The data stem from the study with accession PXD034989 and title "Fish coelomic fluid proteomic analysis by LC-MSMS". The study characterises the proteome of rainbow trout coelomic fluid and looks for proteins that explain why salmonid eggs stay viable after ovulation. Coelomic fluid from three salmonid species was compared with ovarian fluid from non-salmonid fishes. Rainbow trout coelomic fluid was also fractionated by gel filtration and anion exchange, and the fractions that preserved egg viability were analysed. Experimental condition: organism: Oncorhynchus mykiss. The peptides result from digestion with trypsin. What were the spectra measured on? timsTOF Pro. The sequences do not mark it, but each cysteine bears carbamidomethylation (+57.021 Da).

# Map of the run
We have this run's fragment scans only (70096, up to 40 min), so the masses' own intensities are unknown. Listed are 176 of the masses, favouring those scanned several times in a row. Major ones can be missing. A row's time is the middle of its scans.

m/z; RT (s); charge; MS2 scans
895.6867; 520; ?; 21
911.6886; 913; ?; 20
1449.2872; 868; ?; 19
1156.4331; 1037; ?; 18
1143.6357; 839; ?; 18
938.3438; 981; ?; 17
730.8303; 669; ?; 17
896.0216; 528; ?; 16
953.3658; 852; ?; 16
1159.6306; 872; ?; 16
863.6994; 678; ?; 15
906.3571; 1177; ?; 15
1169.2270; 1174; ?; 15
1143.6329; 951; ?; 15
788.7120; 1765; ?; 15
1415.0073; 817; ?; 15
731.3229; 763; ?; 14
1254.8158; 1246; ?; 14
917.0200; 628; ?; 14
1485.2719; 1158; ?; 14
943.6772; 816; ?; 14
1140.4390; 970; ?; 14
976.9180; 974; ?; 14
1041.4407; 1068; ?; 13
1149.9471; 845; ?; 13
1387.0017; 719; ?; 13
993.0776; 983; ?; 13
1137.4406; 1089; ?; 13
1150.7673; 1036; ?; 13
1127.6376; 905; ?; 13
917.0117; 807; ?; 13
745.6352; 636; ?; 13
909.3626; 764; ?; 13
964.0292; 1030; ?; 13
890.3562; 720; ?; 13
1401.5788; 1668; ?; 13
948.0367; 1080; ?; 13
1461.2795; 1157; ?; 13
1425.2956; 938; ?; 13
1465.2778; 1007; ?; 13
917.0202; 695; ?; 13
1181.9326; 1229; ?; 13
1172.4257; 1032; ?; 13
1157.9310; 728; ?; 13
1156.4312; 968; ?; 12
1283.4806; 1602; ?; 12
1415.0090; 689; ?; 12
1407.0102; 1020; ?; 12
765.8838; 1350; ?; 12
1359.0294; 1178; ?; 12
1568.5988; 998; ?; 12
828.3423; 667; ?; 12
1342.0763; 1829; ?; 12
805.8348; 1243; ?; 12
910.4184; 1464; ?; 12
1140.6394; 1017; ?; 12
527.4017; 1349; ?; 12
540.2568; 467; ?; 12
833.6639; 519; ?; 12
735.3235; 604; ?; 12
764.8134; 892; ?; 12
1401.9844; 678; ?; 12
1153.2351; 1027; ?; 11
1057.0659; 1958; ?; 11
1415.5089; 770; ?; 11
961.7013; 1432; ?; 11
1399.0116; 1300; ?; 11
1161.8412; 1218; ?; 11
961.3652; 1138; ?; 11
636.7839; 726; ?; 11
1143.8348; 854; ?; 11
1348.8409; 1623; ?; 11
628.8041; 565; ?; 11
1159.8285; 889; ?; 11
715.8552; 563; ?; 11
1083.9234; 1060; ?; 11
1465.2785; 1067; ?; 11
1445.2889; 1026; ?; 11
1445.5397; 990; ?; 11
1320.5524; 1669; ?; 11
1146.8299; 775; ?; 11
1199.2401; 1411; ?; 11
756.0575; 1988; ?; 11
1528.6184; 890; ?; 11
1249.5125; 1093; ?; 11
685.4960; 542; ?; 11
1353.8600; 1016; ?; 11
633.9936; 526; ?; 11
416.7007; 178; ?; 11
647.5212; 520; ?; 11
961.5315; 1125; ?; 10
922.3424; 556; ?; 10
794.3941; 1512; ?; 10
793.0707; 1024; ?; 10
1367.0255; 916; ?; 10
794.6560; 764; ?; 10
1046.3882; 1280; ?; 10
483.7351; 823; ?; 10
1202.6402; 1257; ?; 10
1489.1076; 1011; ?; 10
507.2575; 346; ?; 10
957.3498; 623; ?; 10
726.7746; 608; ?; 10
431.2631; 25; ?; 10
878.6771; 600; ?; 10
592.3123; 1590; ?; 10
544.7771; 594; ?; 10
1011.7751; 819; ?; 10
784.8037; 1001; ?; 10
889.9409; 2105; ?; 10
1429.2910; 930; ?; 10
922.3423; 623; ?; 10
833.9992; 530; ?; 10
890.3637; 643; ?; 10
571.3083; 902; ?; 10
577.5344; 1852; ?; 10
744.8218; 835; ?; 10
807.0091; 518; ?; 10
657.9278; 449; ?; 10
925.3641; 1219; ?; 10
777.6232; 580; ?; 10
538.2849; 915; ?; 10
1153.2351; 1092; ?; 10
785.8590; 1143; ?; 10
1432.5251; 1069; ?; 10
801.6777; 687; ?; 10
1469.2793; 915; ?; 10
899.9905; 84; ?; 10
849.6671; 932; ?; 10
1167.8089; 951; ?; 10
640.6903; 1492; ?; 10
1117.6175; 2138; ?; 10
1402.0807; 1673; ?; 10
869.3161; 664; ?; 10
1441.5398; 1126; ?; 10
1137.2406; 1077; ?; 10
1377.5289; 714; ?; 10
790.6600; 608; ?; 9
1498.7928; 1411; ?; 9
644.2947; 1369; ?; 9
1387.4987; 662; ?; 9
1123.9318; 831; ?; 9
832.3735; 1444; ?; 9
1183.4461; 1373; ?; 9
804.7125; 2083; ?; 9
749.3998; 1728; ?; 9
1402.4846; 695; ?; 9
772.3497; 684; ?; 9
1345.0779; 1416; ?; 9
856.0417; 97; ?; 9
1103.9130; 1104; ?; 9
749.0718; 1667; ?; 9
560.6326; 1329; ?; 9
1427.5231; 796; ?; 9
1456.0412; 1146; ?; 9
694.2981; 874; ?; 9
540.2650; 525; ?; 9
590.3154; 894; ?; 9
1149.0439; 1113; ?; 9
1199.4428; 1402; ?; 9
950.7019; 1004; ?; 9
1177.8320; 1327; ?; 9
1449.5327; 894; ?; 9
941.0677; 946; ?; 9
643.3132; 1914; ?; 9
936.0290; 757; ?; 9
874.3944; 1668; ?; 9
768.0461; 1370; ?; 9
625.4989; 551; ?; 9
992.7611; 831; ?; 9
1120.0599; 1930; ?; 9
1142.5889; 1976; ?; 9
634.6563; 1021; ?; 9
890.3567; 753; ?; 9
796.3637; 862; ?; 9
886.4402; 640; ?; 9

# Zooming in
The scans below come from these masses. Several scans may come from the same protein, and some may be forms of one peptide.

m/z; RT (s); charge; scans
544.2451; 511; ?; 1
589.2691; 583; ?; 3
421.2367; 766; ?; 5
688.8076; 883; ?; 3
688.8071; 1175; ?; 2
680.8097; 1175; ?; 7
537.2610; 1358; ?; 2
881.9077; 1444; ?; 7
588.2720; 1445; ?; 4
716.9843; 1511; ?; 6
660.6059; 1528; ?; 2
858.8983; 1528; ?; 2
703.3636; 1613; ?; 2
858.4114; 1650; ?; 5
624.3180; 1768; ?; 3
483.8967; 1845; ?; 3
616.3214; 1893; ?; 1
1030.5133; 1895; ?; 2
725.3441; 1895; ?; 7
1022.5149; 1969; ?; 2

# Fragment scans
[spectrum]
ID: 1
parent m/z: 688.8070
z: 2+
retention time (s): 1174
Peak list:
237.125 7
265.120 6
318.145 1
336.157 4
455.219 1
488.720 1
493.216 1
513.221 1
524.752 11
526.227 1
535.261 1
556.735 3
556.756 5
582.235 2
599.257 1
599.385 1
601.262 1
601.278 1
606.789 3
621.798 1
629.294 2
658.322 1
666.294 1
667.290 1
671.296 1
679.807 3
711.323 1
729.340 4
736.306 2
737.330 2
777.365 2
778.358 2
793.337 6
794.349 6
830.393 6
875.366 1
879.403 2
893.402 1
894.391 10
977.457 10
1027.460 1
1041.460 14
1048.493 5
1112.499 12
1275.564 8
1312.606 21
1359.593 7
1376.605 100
Candidates, best first:
1. TYAFTGHNYM(ox)R (confidence 99%)
Protein: Hemopexin (hpxb, A0A8C7SZC7, Oncorhynchus mykiss)
Peak identities: a_2 237.125, b_2 265.120, b_3-H2O 318.145, b_3 336.157, y_9-CH4SO++ 524.752, y_4-CH4SO 535.261, y_9++ 556.756, y_4-NH3 582.235, y_4 599.257, precursor-H2O++ 679.807, y_6-CH4SO 729.340, b_7 778.358, y_6 793.337, y_7-CH4SO 830.393, b_8-NH3 875.366, y_7 894.391, y_8-CH4SO 977.457, y_8 1041.460, y_9-CH4SO 1048.493, y_9 1112.499, y_10 1275.564, precursor 1376.605

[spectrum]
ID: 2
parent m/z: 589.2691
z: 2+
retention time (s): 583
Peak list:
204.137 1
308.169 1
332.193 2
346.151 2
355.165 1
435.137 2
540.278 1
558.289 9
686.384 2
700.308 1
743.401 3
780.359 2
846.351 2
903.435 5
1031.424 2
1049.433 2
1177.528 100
Candidates, best first:
1. (pyro)-QYCGKPEGAGK (confidence 99%)
Protein: Complement factor H (cfh, Q2L4Q6, Oncorhynchus mykiss)
Peak identities: y_2 204.137, y_4 332.193, b_3 435.137, y_6-H2O 540.278, y_6 558.289, y_7 686.384, y_8 743.401, b_7 846.351, y_9 903.435, b_10 1031.424, precursor 1177.528

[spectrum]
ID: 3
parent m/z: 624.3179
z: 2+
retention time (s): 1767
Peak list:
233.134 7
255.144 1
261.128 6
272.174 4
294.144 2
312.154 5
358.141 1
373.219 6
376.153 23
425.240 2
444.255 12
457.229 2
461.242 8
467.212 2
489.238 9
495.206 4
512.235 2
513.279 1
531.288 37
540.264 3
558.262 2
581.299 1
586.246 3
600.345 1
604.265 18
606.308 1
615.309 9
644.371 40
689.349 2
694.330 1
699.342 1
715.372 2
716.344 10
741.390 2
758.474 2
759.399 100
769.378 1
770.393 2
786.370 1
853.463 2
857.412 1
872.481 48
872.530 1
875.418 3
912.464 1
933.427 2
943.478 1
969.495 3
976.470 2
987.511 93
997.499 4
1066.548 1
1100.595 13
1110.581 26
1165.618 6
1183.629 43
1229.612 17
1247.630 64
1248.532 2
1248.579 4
Candidates, best first:
1. M(ox)LDIDLSATPR (confidence 99%)
Protein: Hemopexin (hpxb, A0A8C7SZC7, Oncorhynchus mykiss)
Peak identities: a_2 233.134, y_2-NH3 255.144, b_2 261.128, y_2 272.174, b_3-CH4SO 312.154, b_3-H2O 358.141, y_3 373.219, b_3 376.153, b_4-CH4SO 425.240, y_4 444.255, internal LDID 457.229, a_4 461.242, b_4 489.238, y_5-H2O 513.279, y_5 531.288, b_5-CH4SO 540.264, b_5 604.265, precursor-H2O++ 615.309, y_6 644.371, b_6-H2O 699.342, y_7-H2O 741.390, y_7 759.399, b_7-H2O 786.370, b_8-H2O 857.412, y_8 872.481, b_8 875.418, b_9-CH4SO 912.464, y_9-H2O 969.495, b_9 976.470, y_9 987.511, y_10 1100.595, precursor 1247.630

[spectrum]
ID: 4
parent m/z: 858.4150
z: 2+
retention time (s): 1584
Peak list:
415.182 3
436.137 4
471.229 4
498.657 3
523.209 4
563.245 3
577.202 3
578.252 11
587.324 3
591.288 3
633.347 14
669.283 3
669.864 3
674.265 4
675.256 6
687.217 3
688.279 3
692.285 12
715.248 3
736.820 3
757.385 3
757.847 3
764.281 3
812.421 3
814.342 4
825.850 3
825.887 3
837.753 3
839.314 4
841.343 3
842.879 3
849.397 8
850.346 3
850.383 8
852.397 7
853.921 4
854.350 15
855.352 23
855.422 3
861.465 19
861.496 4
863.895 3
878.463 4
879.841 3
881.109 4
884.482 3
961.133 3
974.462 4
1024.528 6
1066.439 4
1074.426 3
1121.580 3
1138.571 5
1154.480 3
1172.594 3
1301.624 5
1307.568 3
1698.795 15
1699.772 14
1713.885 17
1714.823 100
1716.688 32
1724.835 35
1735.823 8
Candidates, best first:
1. GEEVYNYDIATQSVK (confidence 90%)
Protein: Hemopexin (hpxb, A0A8C7SZC7, Oncorhynchus mykiss)
Peak identities: b_4 415.182, b_5 578.252, y_6 633.347, b_6-H2O 674.265, b_6-NH3 675.256, b_6 692.285, precursor-H2O++ 849.397, b_7 855.352, y_8 861.465, y_9 1024.528, b_9-NH3 1066.439, y_10 1138.571, b_10 1154.480, y_11 1301.624

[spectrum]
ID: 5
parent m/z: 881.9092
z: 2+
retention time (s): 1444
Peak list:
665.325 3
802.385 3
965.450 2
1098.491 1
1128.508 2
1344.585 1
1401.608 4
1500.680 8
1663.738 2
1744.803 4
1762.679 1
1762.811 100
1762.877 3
Candidates, best first:
1. VYVGSEYYHYETPR (confidence 99%)
Protein: Hemopexin (hpxb, A0A8C7SZC7, Oncorhynchus mykiss)
Peak identities: y_5 665.325, y_6 802.385, y_7 965.450, b_9 1098.491, y_8 1128.508, y_10 1344.585, y_11 1401.608, y_12 1500.680, y_13 1663.738, precursor 1762.811

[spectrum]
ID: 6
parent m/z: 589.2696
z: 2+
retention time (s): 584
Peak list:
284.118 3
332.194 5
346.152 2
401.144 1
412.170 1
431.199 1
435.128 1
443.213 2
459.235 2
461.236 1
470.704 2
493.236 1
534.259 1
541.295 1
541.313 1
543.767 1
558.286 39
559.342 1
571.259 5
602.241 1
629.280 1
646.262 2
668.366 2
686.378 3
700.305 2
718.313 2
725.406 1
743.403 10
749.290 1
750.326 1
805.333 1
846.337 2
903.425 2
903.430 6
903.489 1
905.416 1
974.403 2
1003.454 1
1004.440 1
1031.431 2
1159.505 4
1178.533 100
The same precursor as scan 2 and at about the same time. Recurring here: scan 2's b_3, b_7, b_10, y_4, y_6, y_7, y_8 and y_9.
Candidates, best first:
1. (pyro)-QYCGKPEGAGK (confidence 99%)
Protein: Complement factor H (cfh, Q2L4Q6, Oncorhynchus mykiss)
Peak identities: y_4 332.194, internal CGK 346.152, b_3 435.128, y_9-H2O++ 443.213, y_5 461.236, y_6 558.286, b_5-H2O 602.241, y_7-H2O 668.366, y_7 686.378, y_8-H2O 725.406, y_8 743.403, b_7 846.337, y_9 903.430, b_9 974.403, b_10 1031.431

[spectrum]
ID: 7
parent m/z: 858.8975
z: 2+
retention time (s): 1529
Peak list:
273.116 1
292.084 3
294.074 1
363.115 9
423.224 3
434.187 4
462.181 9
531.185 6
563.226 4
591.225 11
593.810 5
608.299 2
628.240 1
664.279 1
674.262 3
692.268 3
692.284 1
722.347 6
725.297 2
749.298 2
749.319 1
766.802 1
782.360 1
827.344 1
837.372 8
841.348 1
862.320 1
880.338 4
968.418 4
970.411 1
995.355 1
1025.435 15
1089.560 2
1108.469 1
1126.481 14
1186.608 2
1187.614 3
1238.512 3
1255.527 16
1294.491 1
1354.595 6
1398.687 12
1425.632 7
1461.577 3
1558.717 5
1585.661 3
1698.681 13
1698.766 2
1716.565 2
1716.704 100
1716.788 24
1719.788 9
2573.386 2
Candidates, best first:
1. ASCPDPPPITNGDFTK (confidence 90%)
Protein: Complement factor H (cfh, Q2L4Q6, Oncorhynchus mykiss)
Peak identities: b_5 531.185, y_11++ 593.810, b_6 628.240, b_7 725.297, y_7 782.360, y_10 1089.560, y_11 1186.608, y_11 M+1 1187.614, y_13 1398.687, y_14 1558.717, precursor 1716.788

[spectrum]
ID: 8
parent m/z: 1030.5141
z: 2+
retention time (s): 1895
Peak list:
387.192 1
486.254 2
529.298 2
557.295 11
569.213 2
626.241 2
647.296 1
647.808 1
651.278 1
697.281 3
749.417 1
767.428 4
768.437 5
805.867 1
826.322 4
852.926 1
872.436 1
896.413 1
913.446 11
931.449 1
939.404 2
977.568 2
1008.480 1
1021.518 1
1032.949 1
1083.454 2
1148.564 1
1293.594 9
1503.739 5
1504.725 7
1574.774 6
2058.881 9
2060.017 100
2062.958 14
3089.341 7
Candidates, best first:
1. VVASEAPLPISGIEAGM(ox)CSR (confidence 99%)
Protein: Hemopexin (hpxb, A0A8C7SZC7, Oncorhynchus mykiss)
Peak identities: b_5 486.254, a_6 529.298, b_6 557.295, y_4 569.213, y_5 626.241, y_12++ 647.296, y_6 697.281, b_8-H2O 749.417, b_8 767.428, y_7 826.322, y_18++ 931.449, y_8 939.404, b_10 977.568, precursor-H2O++ 1021.518, y_10 1083.454, y_12 1293.594, y_14 1503.739, y_15 1574.774, precursor 2060.017

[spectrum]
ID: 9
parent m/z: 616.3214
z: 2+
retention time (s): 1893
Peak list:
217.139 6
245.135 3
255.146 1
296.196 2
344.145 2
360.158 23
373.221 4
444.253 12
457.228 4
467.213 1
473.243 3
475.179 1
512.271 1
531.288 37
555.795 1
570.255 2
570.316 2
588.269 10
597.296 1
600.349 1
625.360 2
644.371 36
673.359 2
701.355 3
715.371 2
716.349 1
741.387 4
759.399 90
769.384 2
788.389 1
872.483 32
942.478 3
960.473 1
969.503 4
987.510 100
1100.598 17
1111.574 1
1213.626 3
Relative to scan 3, the neutral mass is about 15.99 Da lighter. Shared peaks include scan 3's y_3, y_4, y_5, y_6, y_7, y_8, y_9 and y_10. Moved by the same mass: that scan's b_2 to 245.135, b_3 to 360.158, b_4 to 473.243, b_5 to 588.269, b_9 to 960.473.
Candidates, best first:
1. MLDIDLSATPR (confidence 99%)
Protein: Hemopexin (hpxb, A0A8C7SZC7, Oncorhynchus mykiss)
Peak identities: a_2 217.139, b_2 245.135, y_2-NH3 255.146, internal DID 344.145, b_3 360.158, y_3 373.221, y_4 444.253, internal LDID 457.228, b_4 473.243, y_5 531.288, b_5-H2O 570.255, b_5 588.269, y_6 644.371, a_6 673.359, b_6 701.355, y_7-H2O 741.387, y_7 759.399, b_7 788.389, y_8 872.483, b_9 960.473, y_9-H2O 969.503, y_9 987.510, y_10 1100.598

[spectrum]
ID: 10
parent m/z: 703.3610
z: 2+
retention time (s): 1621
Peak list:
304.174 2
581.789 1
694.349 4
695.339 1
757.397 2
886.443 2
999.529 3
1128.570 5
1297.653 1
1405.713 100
Candidates, best first:
1. FRPNIEEIEMK (confidence 90%)
Protein: Complement factor H (cfh, Q2L4Q6, Oncorhynchus mykiss)
Peak identities: b_2 304.174, precursor-H2O++ 694.349, b_6 757.397, b_7 886.443, b_8 999.529, b_9 1128.570, precursor 1405.713

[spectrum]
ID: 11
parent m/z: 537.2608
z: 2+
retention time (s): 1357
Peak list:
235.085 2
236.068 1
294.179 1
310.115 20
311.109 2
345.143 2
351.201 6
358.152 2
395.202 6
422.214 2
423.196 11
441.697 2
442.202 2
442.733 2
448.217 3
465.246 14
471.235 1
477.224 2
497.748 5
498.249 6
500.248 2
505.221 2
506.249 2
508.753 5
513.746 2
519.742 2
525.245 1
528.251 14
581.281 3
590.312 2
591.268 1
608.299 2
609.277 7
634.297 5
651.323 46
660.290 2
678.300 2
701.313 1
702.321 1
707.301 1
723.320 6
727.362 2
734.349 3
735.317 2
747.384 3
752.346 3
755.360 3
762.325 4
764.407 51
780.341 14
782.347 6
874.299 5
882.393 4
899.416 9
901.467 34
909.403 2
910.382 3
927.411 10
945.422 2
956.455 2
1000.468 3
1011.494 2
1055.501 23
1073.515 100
Candidates, best first:
1. GDHLWNGFK (confidence 99%)
Protein: Hemopexin (hpxb, A0A8C7SZC7, Oncorhynchus mykiss)
Peak identities: y_2 294.179, b_3 310.115, y_3 351.201, internal WNG 358.152, a_4 395.202, b_4 423.196, y_4-NH3 448.217, y_4 465.246, internal LWNG 471.235, internal WNGF 505.221, y_8++ 508.753, precursor-H2O++ 528.251, a_5 581.281, b_5-H2O 591.268, b_5 609.277, y_5-NH3 634.297, y_5 651.323, b_6 723.320, y_6-NH3 747.384, a_7 752.346, b_7-H2O 762.325, y_6 764.407, b_7 780.341, a_8 899.416, y_7 901.467, b_8-H2O 909.403, b_8-NH3 910.382, b_8 927.411, precursor 1073.515

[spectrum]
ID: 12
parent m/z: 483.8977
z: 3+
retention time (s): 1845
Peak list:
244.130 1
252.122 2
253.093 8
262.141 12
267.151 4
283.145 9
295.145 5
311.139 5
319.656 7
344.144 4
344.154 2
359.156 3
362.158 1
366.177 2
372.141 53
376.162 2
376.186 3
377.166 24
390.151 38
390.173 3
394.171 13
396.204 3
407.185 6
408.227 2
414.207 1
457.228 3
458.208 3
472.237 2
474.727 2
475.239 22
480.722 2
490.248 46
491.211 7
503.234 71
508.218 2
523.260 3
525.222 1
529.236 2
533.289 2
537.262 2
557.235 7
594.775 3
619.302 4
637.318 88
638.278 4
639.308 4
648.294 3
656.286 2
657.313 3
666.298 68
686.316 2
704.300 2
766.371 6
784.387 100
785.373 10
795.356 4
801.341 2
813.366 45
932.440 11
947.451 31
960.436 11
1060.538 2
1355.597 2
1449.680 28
Candidates, best first:
1. HDHIYFFLDDK (confidence 99%)
Protein: Hemopexin (hpxb, A0A8C7SZC7, Oncorhynchus mykiss)
Peak identities: y_2-H2O 244.130, b_4++ 252.122, b_2 253.093, y_2 262.141, internal FF-CO 267.151, internal YF-CO 283.145, internal FF 295.145, internal YF 311.139, internal LDD 344.144, y_3-H2O 359.156, a_3 362.158, internal DHI 366.177, b_3-H2O 372.141, internal FLD 376.186, y_3 377.166, b_3 390.151, b_6++ 407.185, internal FFL 408.227, internal YFF 458.208, y_4-H2O 472.237, a_4 475.239, b_7++ 480.722, y_4 490.248, internal FLDD 491.211, b_4 503.234, internal DHIY 529.236, b_8++ 537.262, b_9++ 594.775, y_5-H2O 619.302, y_5 637.318, b_5-H2O 648.294, b_5 666.298, y_6-H2O 766.371, y_6 784.387, a_6 785.373, b_6-H2O 795.356, b_6 813.366, a_7 932.440, y_7 947.451, b_7 960.436, y_8 1060.538, precursor 1449.680

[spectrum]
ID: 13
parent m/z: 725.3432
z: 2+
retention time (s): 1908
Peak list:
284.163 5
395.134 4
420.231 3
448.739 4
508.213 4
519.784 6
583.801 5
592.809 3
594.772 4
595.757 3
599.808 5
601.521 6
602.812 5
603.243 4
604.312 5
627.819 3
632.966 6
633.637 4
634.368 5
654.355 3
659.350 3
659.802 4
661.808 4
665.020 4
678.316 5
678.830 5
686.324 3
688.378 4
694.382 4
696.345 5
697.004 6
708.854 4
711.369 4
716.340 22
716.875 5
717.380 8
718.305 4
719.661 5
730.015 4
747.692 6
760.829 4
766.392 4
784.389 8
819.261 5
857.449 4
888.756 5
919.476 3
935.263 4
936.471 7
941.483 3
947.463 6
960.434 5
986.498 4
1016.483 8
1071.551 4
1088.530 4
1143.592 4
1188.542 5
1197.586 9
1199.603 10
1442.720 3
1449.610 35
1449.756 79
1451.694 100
Same neutral mass as scan 12, at another charge. Recurring here: that scan's b_7, b_9++, y_6 and y_7.
Candidates, best first:
1. HDHIYFFLDDK (confidence 90%)
Protein: Hemopexin (hpxb, A0A8C7SZC7, Oncorhynchus mykiss)
Peak identities: b_9++ 594.772, precursor-H2O++ 716.340, y_6-H2O 766.392, y_6 784.389, y_7 947.463, b_7 960.434, b_9 1188.542, y_9 1197.586

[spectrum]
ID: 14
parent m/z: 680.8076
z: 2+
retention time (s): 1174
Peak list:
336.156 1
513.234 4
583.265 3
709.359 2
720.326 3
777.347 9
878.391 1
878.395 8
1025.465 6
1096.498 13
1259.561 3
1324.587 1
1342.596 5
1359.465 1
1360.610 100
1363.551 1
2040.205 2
Compared with scan 1, the neutral mass is about 16.00 Da lighter. The peaks in common include scan 1's b_3. Shifted by that mass: scan 1's y_4 to 583.265, y_6 to 777.347, y_7 to 878.395, y_8 to 1025.465, y_9 to 1096.498.
Candidates, best first:
1. TYAFTGHNYMR (confidence 99%)
Protein: Hemopexin (hpxb, A0A8C7SZC7, Oncorhynchus mykiss)
Peak identities: b_3 336.156, y_8++ 513.234, y_4 583.265, y_5 720.326, y_6 777.347, y_7 878.395, y_8 1025.465, y_9 1096.498, y_10 1259.561, precursor 1360.610

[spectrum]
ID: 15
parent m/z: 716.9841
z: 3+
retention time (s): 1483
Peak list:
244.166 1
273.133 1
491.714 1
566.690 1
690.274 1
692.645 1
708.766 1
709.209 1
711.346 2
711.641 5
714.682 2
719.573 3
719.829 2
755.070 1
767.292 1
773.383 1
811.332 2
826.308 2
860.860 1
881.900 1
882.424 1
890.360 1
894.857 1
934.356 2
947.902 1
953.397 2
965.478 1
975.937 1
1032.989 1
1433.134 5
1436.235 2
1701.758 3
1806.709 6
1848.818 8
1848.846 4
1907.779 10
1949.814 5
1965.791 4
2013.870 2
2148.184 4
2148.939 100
Candidates, best first:
1. HYFMSCPNFGHGGEANVPK (confidence 90%)
Protein: Hemopexin (hpxb, A0A8C7SZC7, Oncorhynchus mykiss)
Peak identities: y_2 244.166, a_2 273.133, b_14++ 811.332, b_6 826.308, b_16-H2O++ 894.857, b_17++ 953.397, y_10 965.478, y_16 1701.758, b_16 1806.709, y_17 1848.818, precursor 2148.939

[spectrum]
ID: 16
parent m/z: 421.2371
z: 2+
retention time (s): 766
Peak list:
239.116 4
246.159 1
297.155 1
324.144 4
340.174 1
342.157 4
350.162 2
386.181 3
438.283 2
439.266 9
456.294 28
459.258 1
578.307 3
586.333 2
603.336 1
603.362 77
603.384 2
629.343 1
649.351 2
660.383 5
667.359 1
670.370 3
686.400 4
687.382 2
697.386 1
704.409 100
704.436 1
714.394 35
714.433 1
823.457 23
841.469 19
Candidates, best first:
1. HTFPIAR (confidence 99%)
Protein: Hemopexin (hpxb, A0A8C7SZC7, Oncorhynchus mykiss)
Peak identities: b_2 239.116, y_2 246.159, b_3 386.181, y_4-H2O 438.283, y_4-NH3 439.266, y_4 456.294, internal TFPI 459.258, b_5-H2O 578.307, y_5-NH3 586.333, y_5 603.362, b_6-H2O 649.351, b_6 667.359, y_6-H2O 686.400, y_6-NH3 687.382, y_6 704.409, precursor 841.469

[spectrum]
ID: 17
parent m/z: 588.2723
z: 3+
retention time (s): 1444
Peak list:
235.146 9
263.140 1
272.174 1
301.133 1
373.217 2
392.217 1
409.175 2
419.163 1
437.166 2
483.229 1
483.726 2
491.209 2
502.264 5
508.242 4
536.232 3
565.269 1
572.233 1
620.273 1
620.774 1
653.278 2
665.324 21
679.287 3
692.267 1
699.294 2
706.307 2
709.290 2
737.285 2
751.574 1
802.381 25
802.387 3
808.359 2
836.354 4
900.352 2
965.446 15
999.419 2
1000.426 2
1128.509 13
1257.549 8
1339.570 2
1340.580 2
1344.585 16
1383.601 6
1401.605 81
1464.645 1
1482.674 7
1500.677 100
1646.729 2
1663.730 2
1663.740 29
Same neutral mass as scan 5, at another charge and at about the same time. Shared peaks include that scan's y_5, y_6, y_7, y_8, y_10, y_11, y_12 and y_13.
Candidates, best first:
1. VYVGSEYYHYETPR (confidence 99%)
Protein: Hemopexin (hpxb, A0A8C7SZC7, Oncorhynchus mykiss)
Peak identities: a_2 235.146, b_2 263.140, y_2 272.174, y_3 373.217, internal GSEY 437.166, y_7++ 483.229, y_4 502.264, y_9-H2O++ 620.273, y_9-NH3++ 620.774, y_5 665.324, y_6 802.387, y_7 965.446, y_8 1128.509, y_9 1257.549, y_10 1344.585, y_11-H2O 1383.601, y_11 1401.605, y_12-H2O 1482.674, y_12 1500.677, y_13-NH3 1646.729, y_13 1663.740

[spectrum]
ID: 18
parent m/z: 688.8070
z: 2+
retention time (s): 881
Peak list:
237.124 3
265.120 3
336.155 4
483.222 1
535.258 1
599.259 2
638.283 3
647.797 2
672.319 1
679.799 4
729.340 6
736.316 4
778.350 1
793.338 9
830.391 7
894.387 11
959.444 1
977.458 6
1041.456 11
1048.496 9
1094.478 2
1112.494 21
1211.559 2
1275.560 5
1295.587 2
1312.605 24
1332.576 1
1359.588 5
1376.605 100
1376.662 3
Same precursor as scan 1, but 5 min earlier. Shared peaks include scan 1's b_3, b_7, y_4, y_6, y_7, y_8, y_9 and y_10.
Candidates, best first:
1. TYAFTGHNYM(ox)R (confidence 99%)
Protein: Hemopexin (hpxb, A0A8C7SZC7, Oncorhynchus mykiss)
Peak identities: a_2 237.124, b_2 265.120, b_3 336.155, b_4 483.222, y_4-CH4SO 535.258, y_4 599.259, y_10++ 638.283, y_5-CH4SO 672.319, precursor-H2O++ 679.799, y_6-CH4SO 729.340, y_5 736.316, b_7 778.350, y_6 793.338, y_7-CH4SO 830.391, y_7 894.387, y_8-CH4SO 977.458, y_8 1041.456, y_9-CH4SO 1048.496, y_9-H2O 1094.478, y_9 1112.494, y_10-CH4SO 1211.559, y_10 1275.560, precursor 1376.605

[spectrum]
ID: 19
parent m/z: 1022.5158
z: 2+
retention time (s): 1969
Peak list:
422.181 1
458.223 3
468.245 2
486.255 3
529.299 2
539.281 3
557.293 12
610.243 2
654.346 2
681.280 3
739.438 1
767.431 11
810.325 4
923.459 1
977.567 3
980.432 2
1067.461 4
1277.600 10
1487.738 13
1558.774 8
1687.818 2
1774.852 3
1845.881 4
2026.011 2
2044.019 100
Compared with scan 8, the neutral mass is about 16.00 Da lighter. Shared peaks include scan 8's b_5, b_6, b_8 and b_10. Shifted by that mass: that scan's y_5 to 610.243, y_6 to 681.280, y_7 to 810.325, y_10 to 1067.461, y_12 to 1277.600.
Candidates, best first:
1. VVASEAPLPISGIEAGMCSR (confidence 99%)
Protein: Hemopexin (hpxb, A0A8C7SZC7, Oncorhynchus mykiss)
Peak identities: y_3 422.181, b_5-H2O 468.245, b_5 486.255, a_6 529.299, b_6-H2O 539.281, b_6 557.293, y_5 610.243, b_7 654.346, y_6 681.280, a_8 739.438, b_8 767.431, y_7 810.325, b_10 977.567, y_9 980.432, y_10 1067.461, y_12 1277.600, y_14 1487.738, y_15 1558.774, y_16 1687.818, y_17 1774.852, y_18 1845.881, precursor 2044.019

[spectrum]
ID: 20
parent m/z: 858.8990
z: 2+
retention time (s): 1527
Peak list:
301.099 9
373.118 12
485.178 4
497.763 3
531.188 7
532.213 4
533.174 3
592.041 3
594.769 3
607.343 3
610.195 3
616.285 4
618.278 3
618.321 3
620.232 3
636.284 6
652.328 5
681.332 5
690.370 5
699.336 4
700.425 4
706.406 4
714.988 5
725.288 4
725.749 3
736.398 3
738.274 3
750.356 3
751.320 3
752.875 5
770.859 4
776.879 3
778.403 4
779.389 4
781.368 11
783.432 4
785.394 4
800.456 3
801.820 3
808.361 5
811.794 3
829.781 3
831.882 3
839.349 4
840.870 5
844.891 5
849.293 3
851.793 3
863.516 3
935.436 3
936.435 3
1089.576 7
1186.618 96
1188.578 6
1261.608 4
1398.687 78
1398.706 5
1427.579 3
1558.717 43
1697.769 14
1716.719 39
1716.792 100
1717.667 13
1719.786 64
The same precursor as scan 7 and at about the same time. Shared peaks include scan 7's b_5, b_7, y_10, y_11, y_13 and y_14.
Candidates, best first:
1. ASCPDPPPITNGDFTK (confidence 90%)
Protein: Complement factor H (cfh, Q2L4Q6, Oncorhynchus mykiss)
Peak identities: b_3-H2O 301.099, internal CPD 373.118, b_5 531.188, y_6 681.332, b_7 725.288, y_14-H2O++ 770.859, b_9 935.436, b_9 M+1 936.435, y_10 1089.576, y_11 1186.618, y_13 1398.687, y_14 1558.717, precursor 1716.792

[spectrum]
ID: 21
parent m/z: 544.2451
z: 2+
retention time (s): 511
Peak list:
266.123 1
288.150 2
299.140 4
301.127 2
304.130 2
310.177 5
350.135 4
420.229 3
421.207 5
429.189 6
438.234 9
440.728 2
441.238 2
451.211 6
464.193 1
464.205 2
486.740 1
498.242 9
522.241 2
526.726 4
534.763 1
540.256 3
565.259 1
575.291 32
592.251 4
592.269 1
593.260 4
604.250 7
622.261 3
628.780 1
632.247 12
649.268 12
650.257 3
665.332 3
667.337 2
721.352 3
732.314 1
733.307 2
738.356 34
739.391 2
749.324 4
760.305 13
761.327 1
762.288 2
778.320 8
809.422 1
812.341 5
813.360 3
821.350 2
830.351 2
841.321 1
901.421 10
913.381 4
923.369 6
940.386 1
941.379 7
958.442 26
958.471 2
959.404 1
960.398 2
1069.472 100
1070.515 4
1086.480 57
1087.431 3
Candidates, best first:
1. EGYYHQYK (confidence 99%)
Protein: Complement factor H (cfh, Q2L4Q6, Oncorhynchus mykiss)
Peak identities: y_4++ 288.150, y_2 310.177, b_3 350.135, y_3-NH3 421.207, internal YHQ 429.189, y_3 438.234, y_6++ 451.211, internal YYH 464.193, y_4 575.291, internal YYHQ 592.251, a_5 622.261, b_5-H2O 632.247, b_5 650.257, y_5 738.356, b_6-H2O 760.305, b_6 778.320, y_6 901.421, a_7 913.381, b_7-H2O 923.369, b_7 941.379, y_7 958.442

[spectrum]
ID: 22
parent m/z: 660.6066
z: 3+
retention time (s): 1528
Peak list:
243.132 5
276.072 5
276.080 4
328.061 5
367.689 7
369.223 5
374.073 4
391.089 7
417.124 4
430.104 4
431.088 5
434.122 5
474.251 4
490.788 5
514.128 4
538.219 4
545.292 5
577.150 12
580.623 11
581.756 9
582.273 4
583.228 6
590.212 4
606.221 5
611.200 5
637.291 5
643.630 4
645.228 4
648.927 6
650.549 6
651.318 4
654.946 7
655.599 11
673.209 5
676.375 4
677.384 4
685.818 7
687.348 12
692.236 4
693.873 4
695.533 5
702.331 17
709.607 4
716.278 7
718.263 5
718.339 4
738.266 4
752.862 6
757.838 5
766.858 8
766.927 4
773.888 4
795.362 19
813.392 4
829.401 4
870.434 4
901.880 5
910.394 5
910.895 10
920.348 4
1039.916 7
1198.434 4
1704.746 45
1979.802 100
Candidates, best first:
1. CDDGELQYGEHMPICR (confidence 99%)
Protein: Complement factor H (cfh, Q2L4Q6, Oncorhynchus mykiss)
Peak identities: b_3 391.089, internal DDGE 417.124, b_4-H2O 430.104, y_4 545.292, b_5 577.150, y_9++ 581.756, y_11++ 702.331, b_12++ 718.263, y_12-H2O++ 757.838, y_12++ 766.858, y_13++ 795.362, y_6 813.392, y_15-NH3++ 901.880, y_15++ 910.394, y_15++ M+1 910.895, y_14 1704.746, precursor 1979.802

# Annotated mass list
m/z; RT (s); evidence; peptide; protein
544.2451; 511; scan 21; EGYYHQYK; cfh
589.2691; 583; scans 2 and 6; (pyro)-QYCGKPEGAGK; cfh
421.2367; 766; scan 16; HTFPIAR; hpxb
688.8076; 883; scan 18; TYAFTGHNYM(ox)R; hpxb
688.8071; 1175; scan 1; TYAFTGHNYM(ox)R; hpxb
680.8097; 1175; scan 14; TYAFTGHNYMR; hpxb
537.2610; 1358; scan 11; GDHLWNGFK; hpxb
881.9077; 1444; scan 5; VYVGSEYYHYETPR; hpxb
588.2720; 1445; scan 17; VYVGSEYYHYETPR; hpxb
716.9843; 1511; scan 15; HYFMSCPNFGHGGEANVPK; hpxb
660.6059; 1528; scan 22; CDDGELQYGEHMPICR; cfh
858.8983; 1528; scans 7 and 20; ASCPDPPPITNGDFTK; cfh
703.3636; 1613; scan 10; FRPNIEEIEMK; cfh
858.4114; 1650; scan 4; GEEVYNYDIATQSVK; hpxb
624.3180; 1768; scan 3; M(ox)LDIDLSATPR; hpxb
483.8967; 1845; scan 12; HDHIYFFLDDK; hpxb
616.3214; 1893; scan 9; MLDIDLSATPR; hpxb
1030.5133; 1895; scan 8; VVASEAPLPISGIEAGM(ox)CSR; hpxb
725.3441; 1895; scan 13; HDHIYFFLDDK; hpxb
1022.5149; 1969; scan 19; VVASEAPLPISGIEAGMCSR; hpxb

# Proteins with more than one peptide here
- Scans 1, 3, 4, 5, 8, 9, 11, 12, 13, 14, 15, 16, 17, 18 and 19: 9 peptides of Hemopexin (hpxb, A0A8C7SZC7, Oncorhynchus mykiss). These scans cover residues 71-79, 116-126, 175-189, 237-255, 272-282, 291-297, 373-403 and 408-421 of its 444 residues.
- Scans 2, 6, 7, 10, 20, 21 and 22: 5 peptides of Complement factor H (cfh, Q2L4Q6, Oncorhynchus mykiss). These scans cover residues 638-648, 696-711, 788-795 and 797-823 of its 827 residues.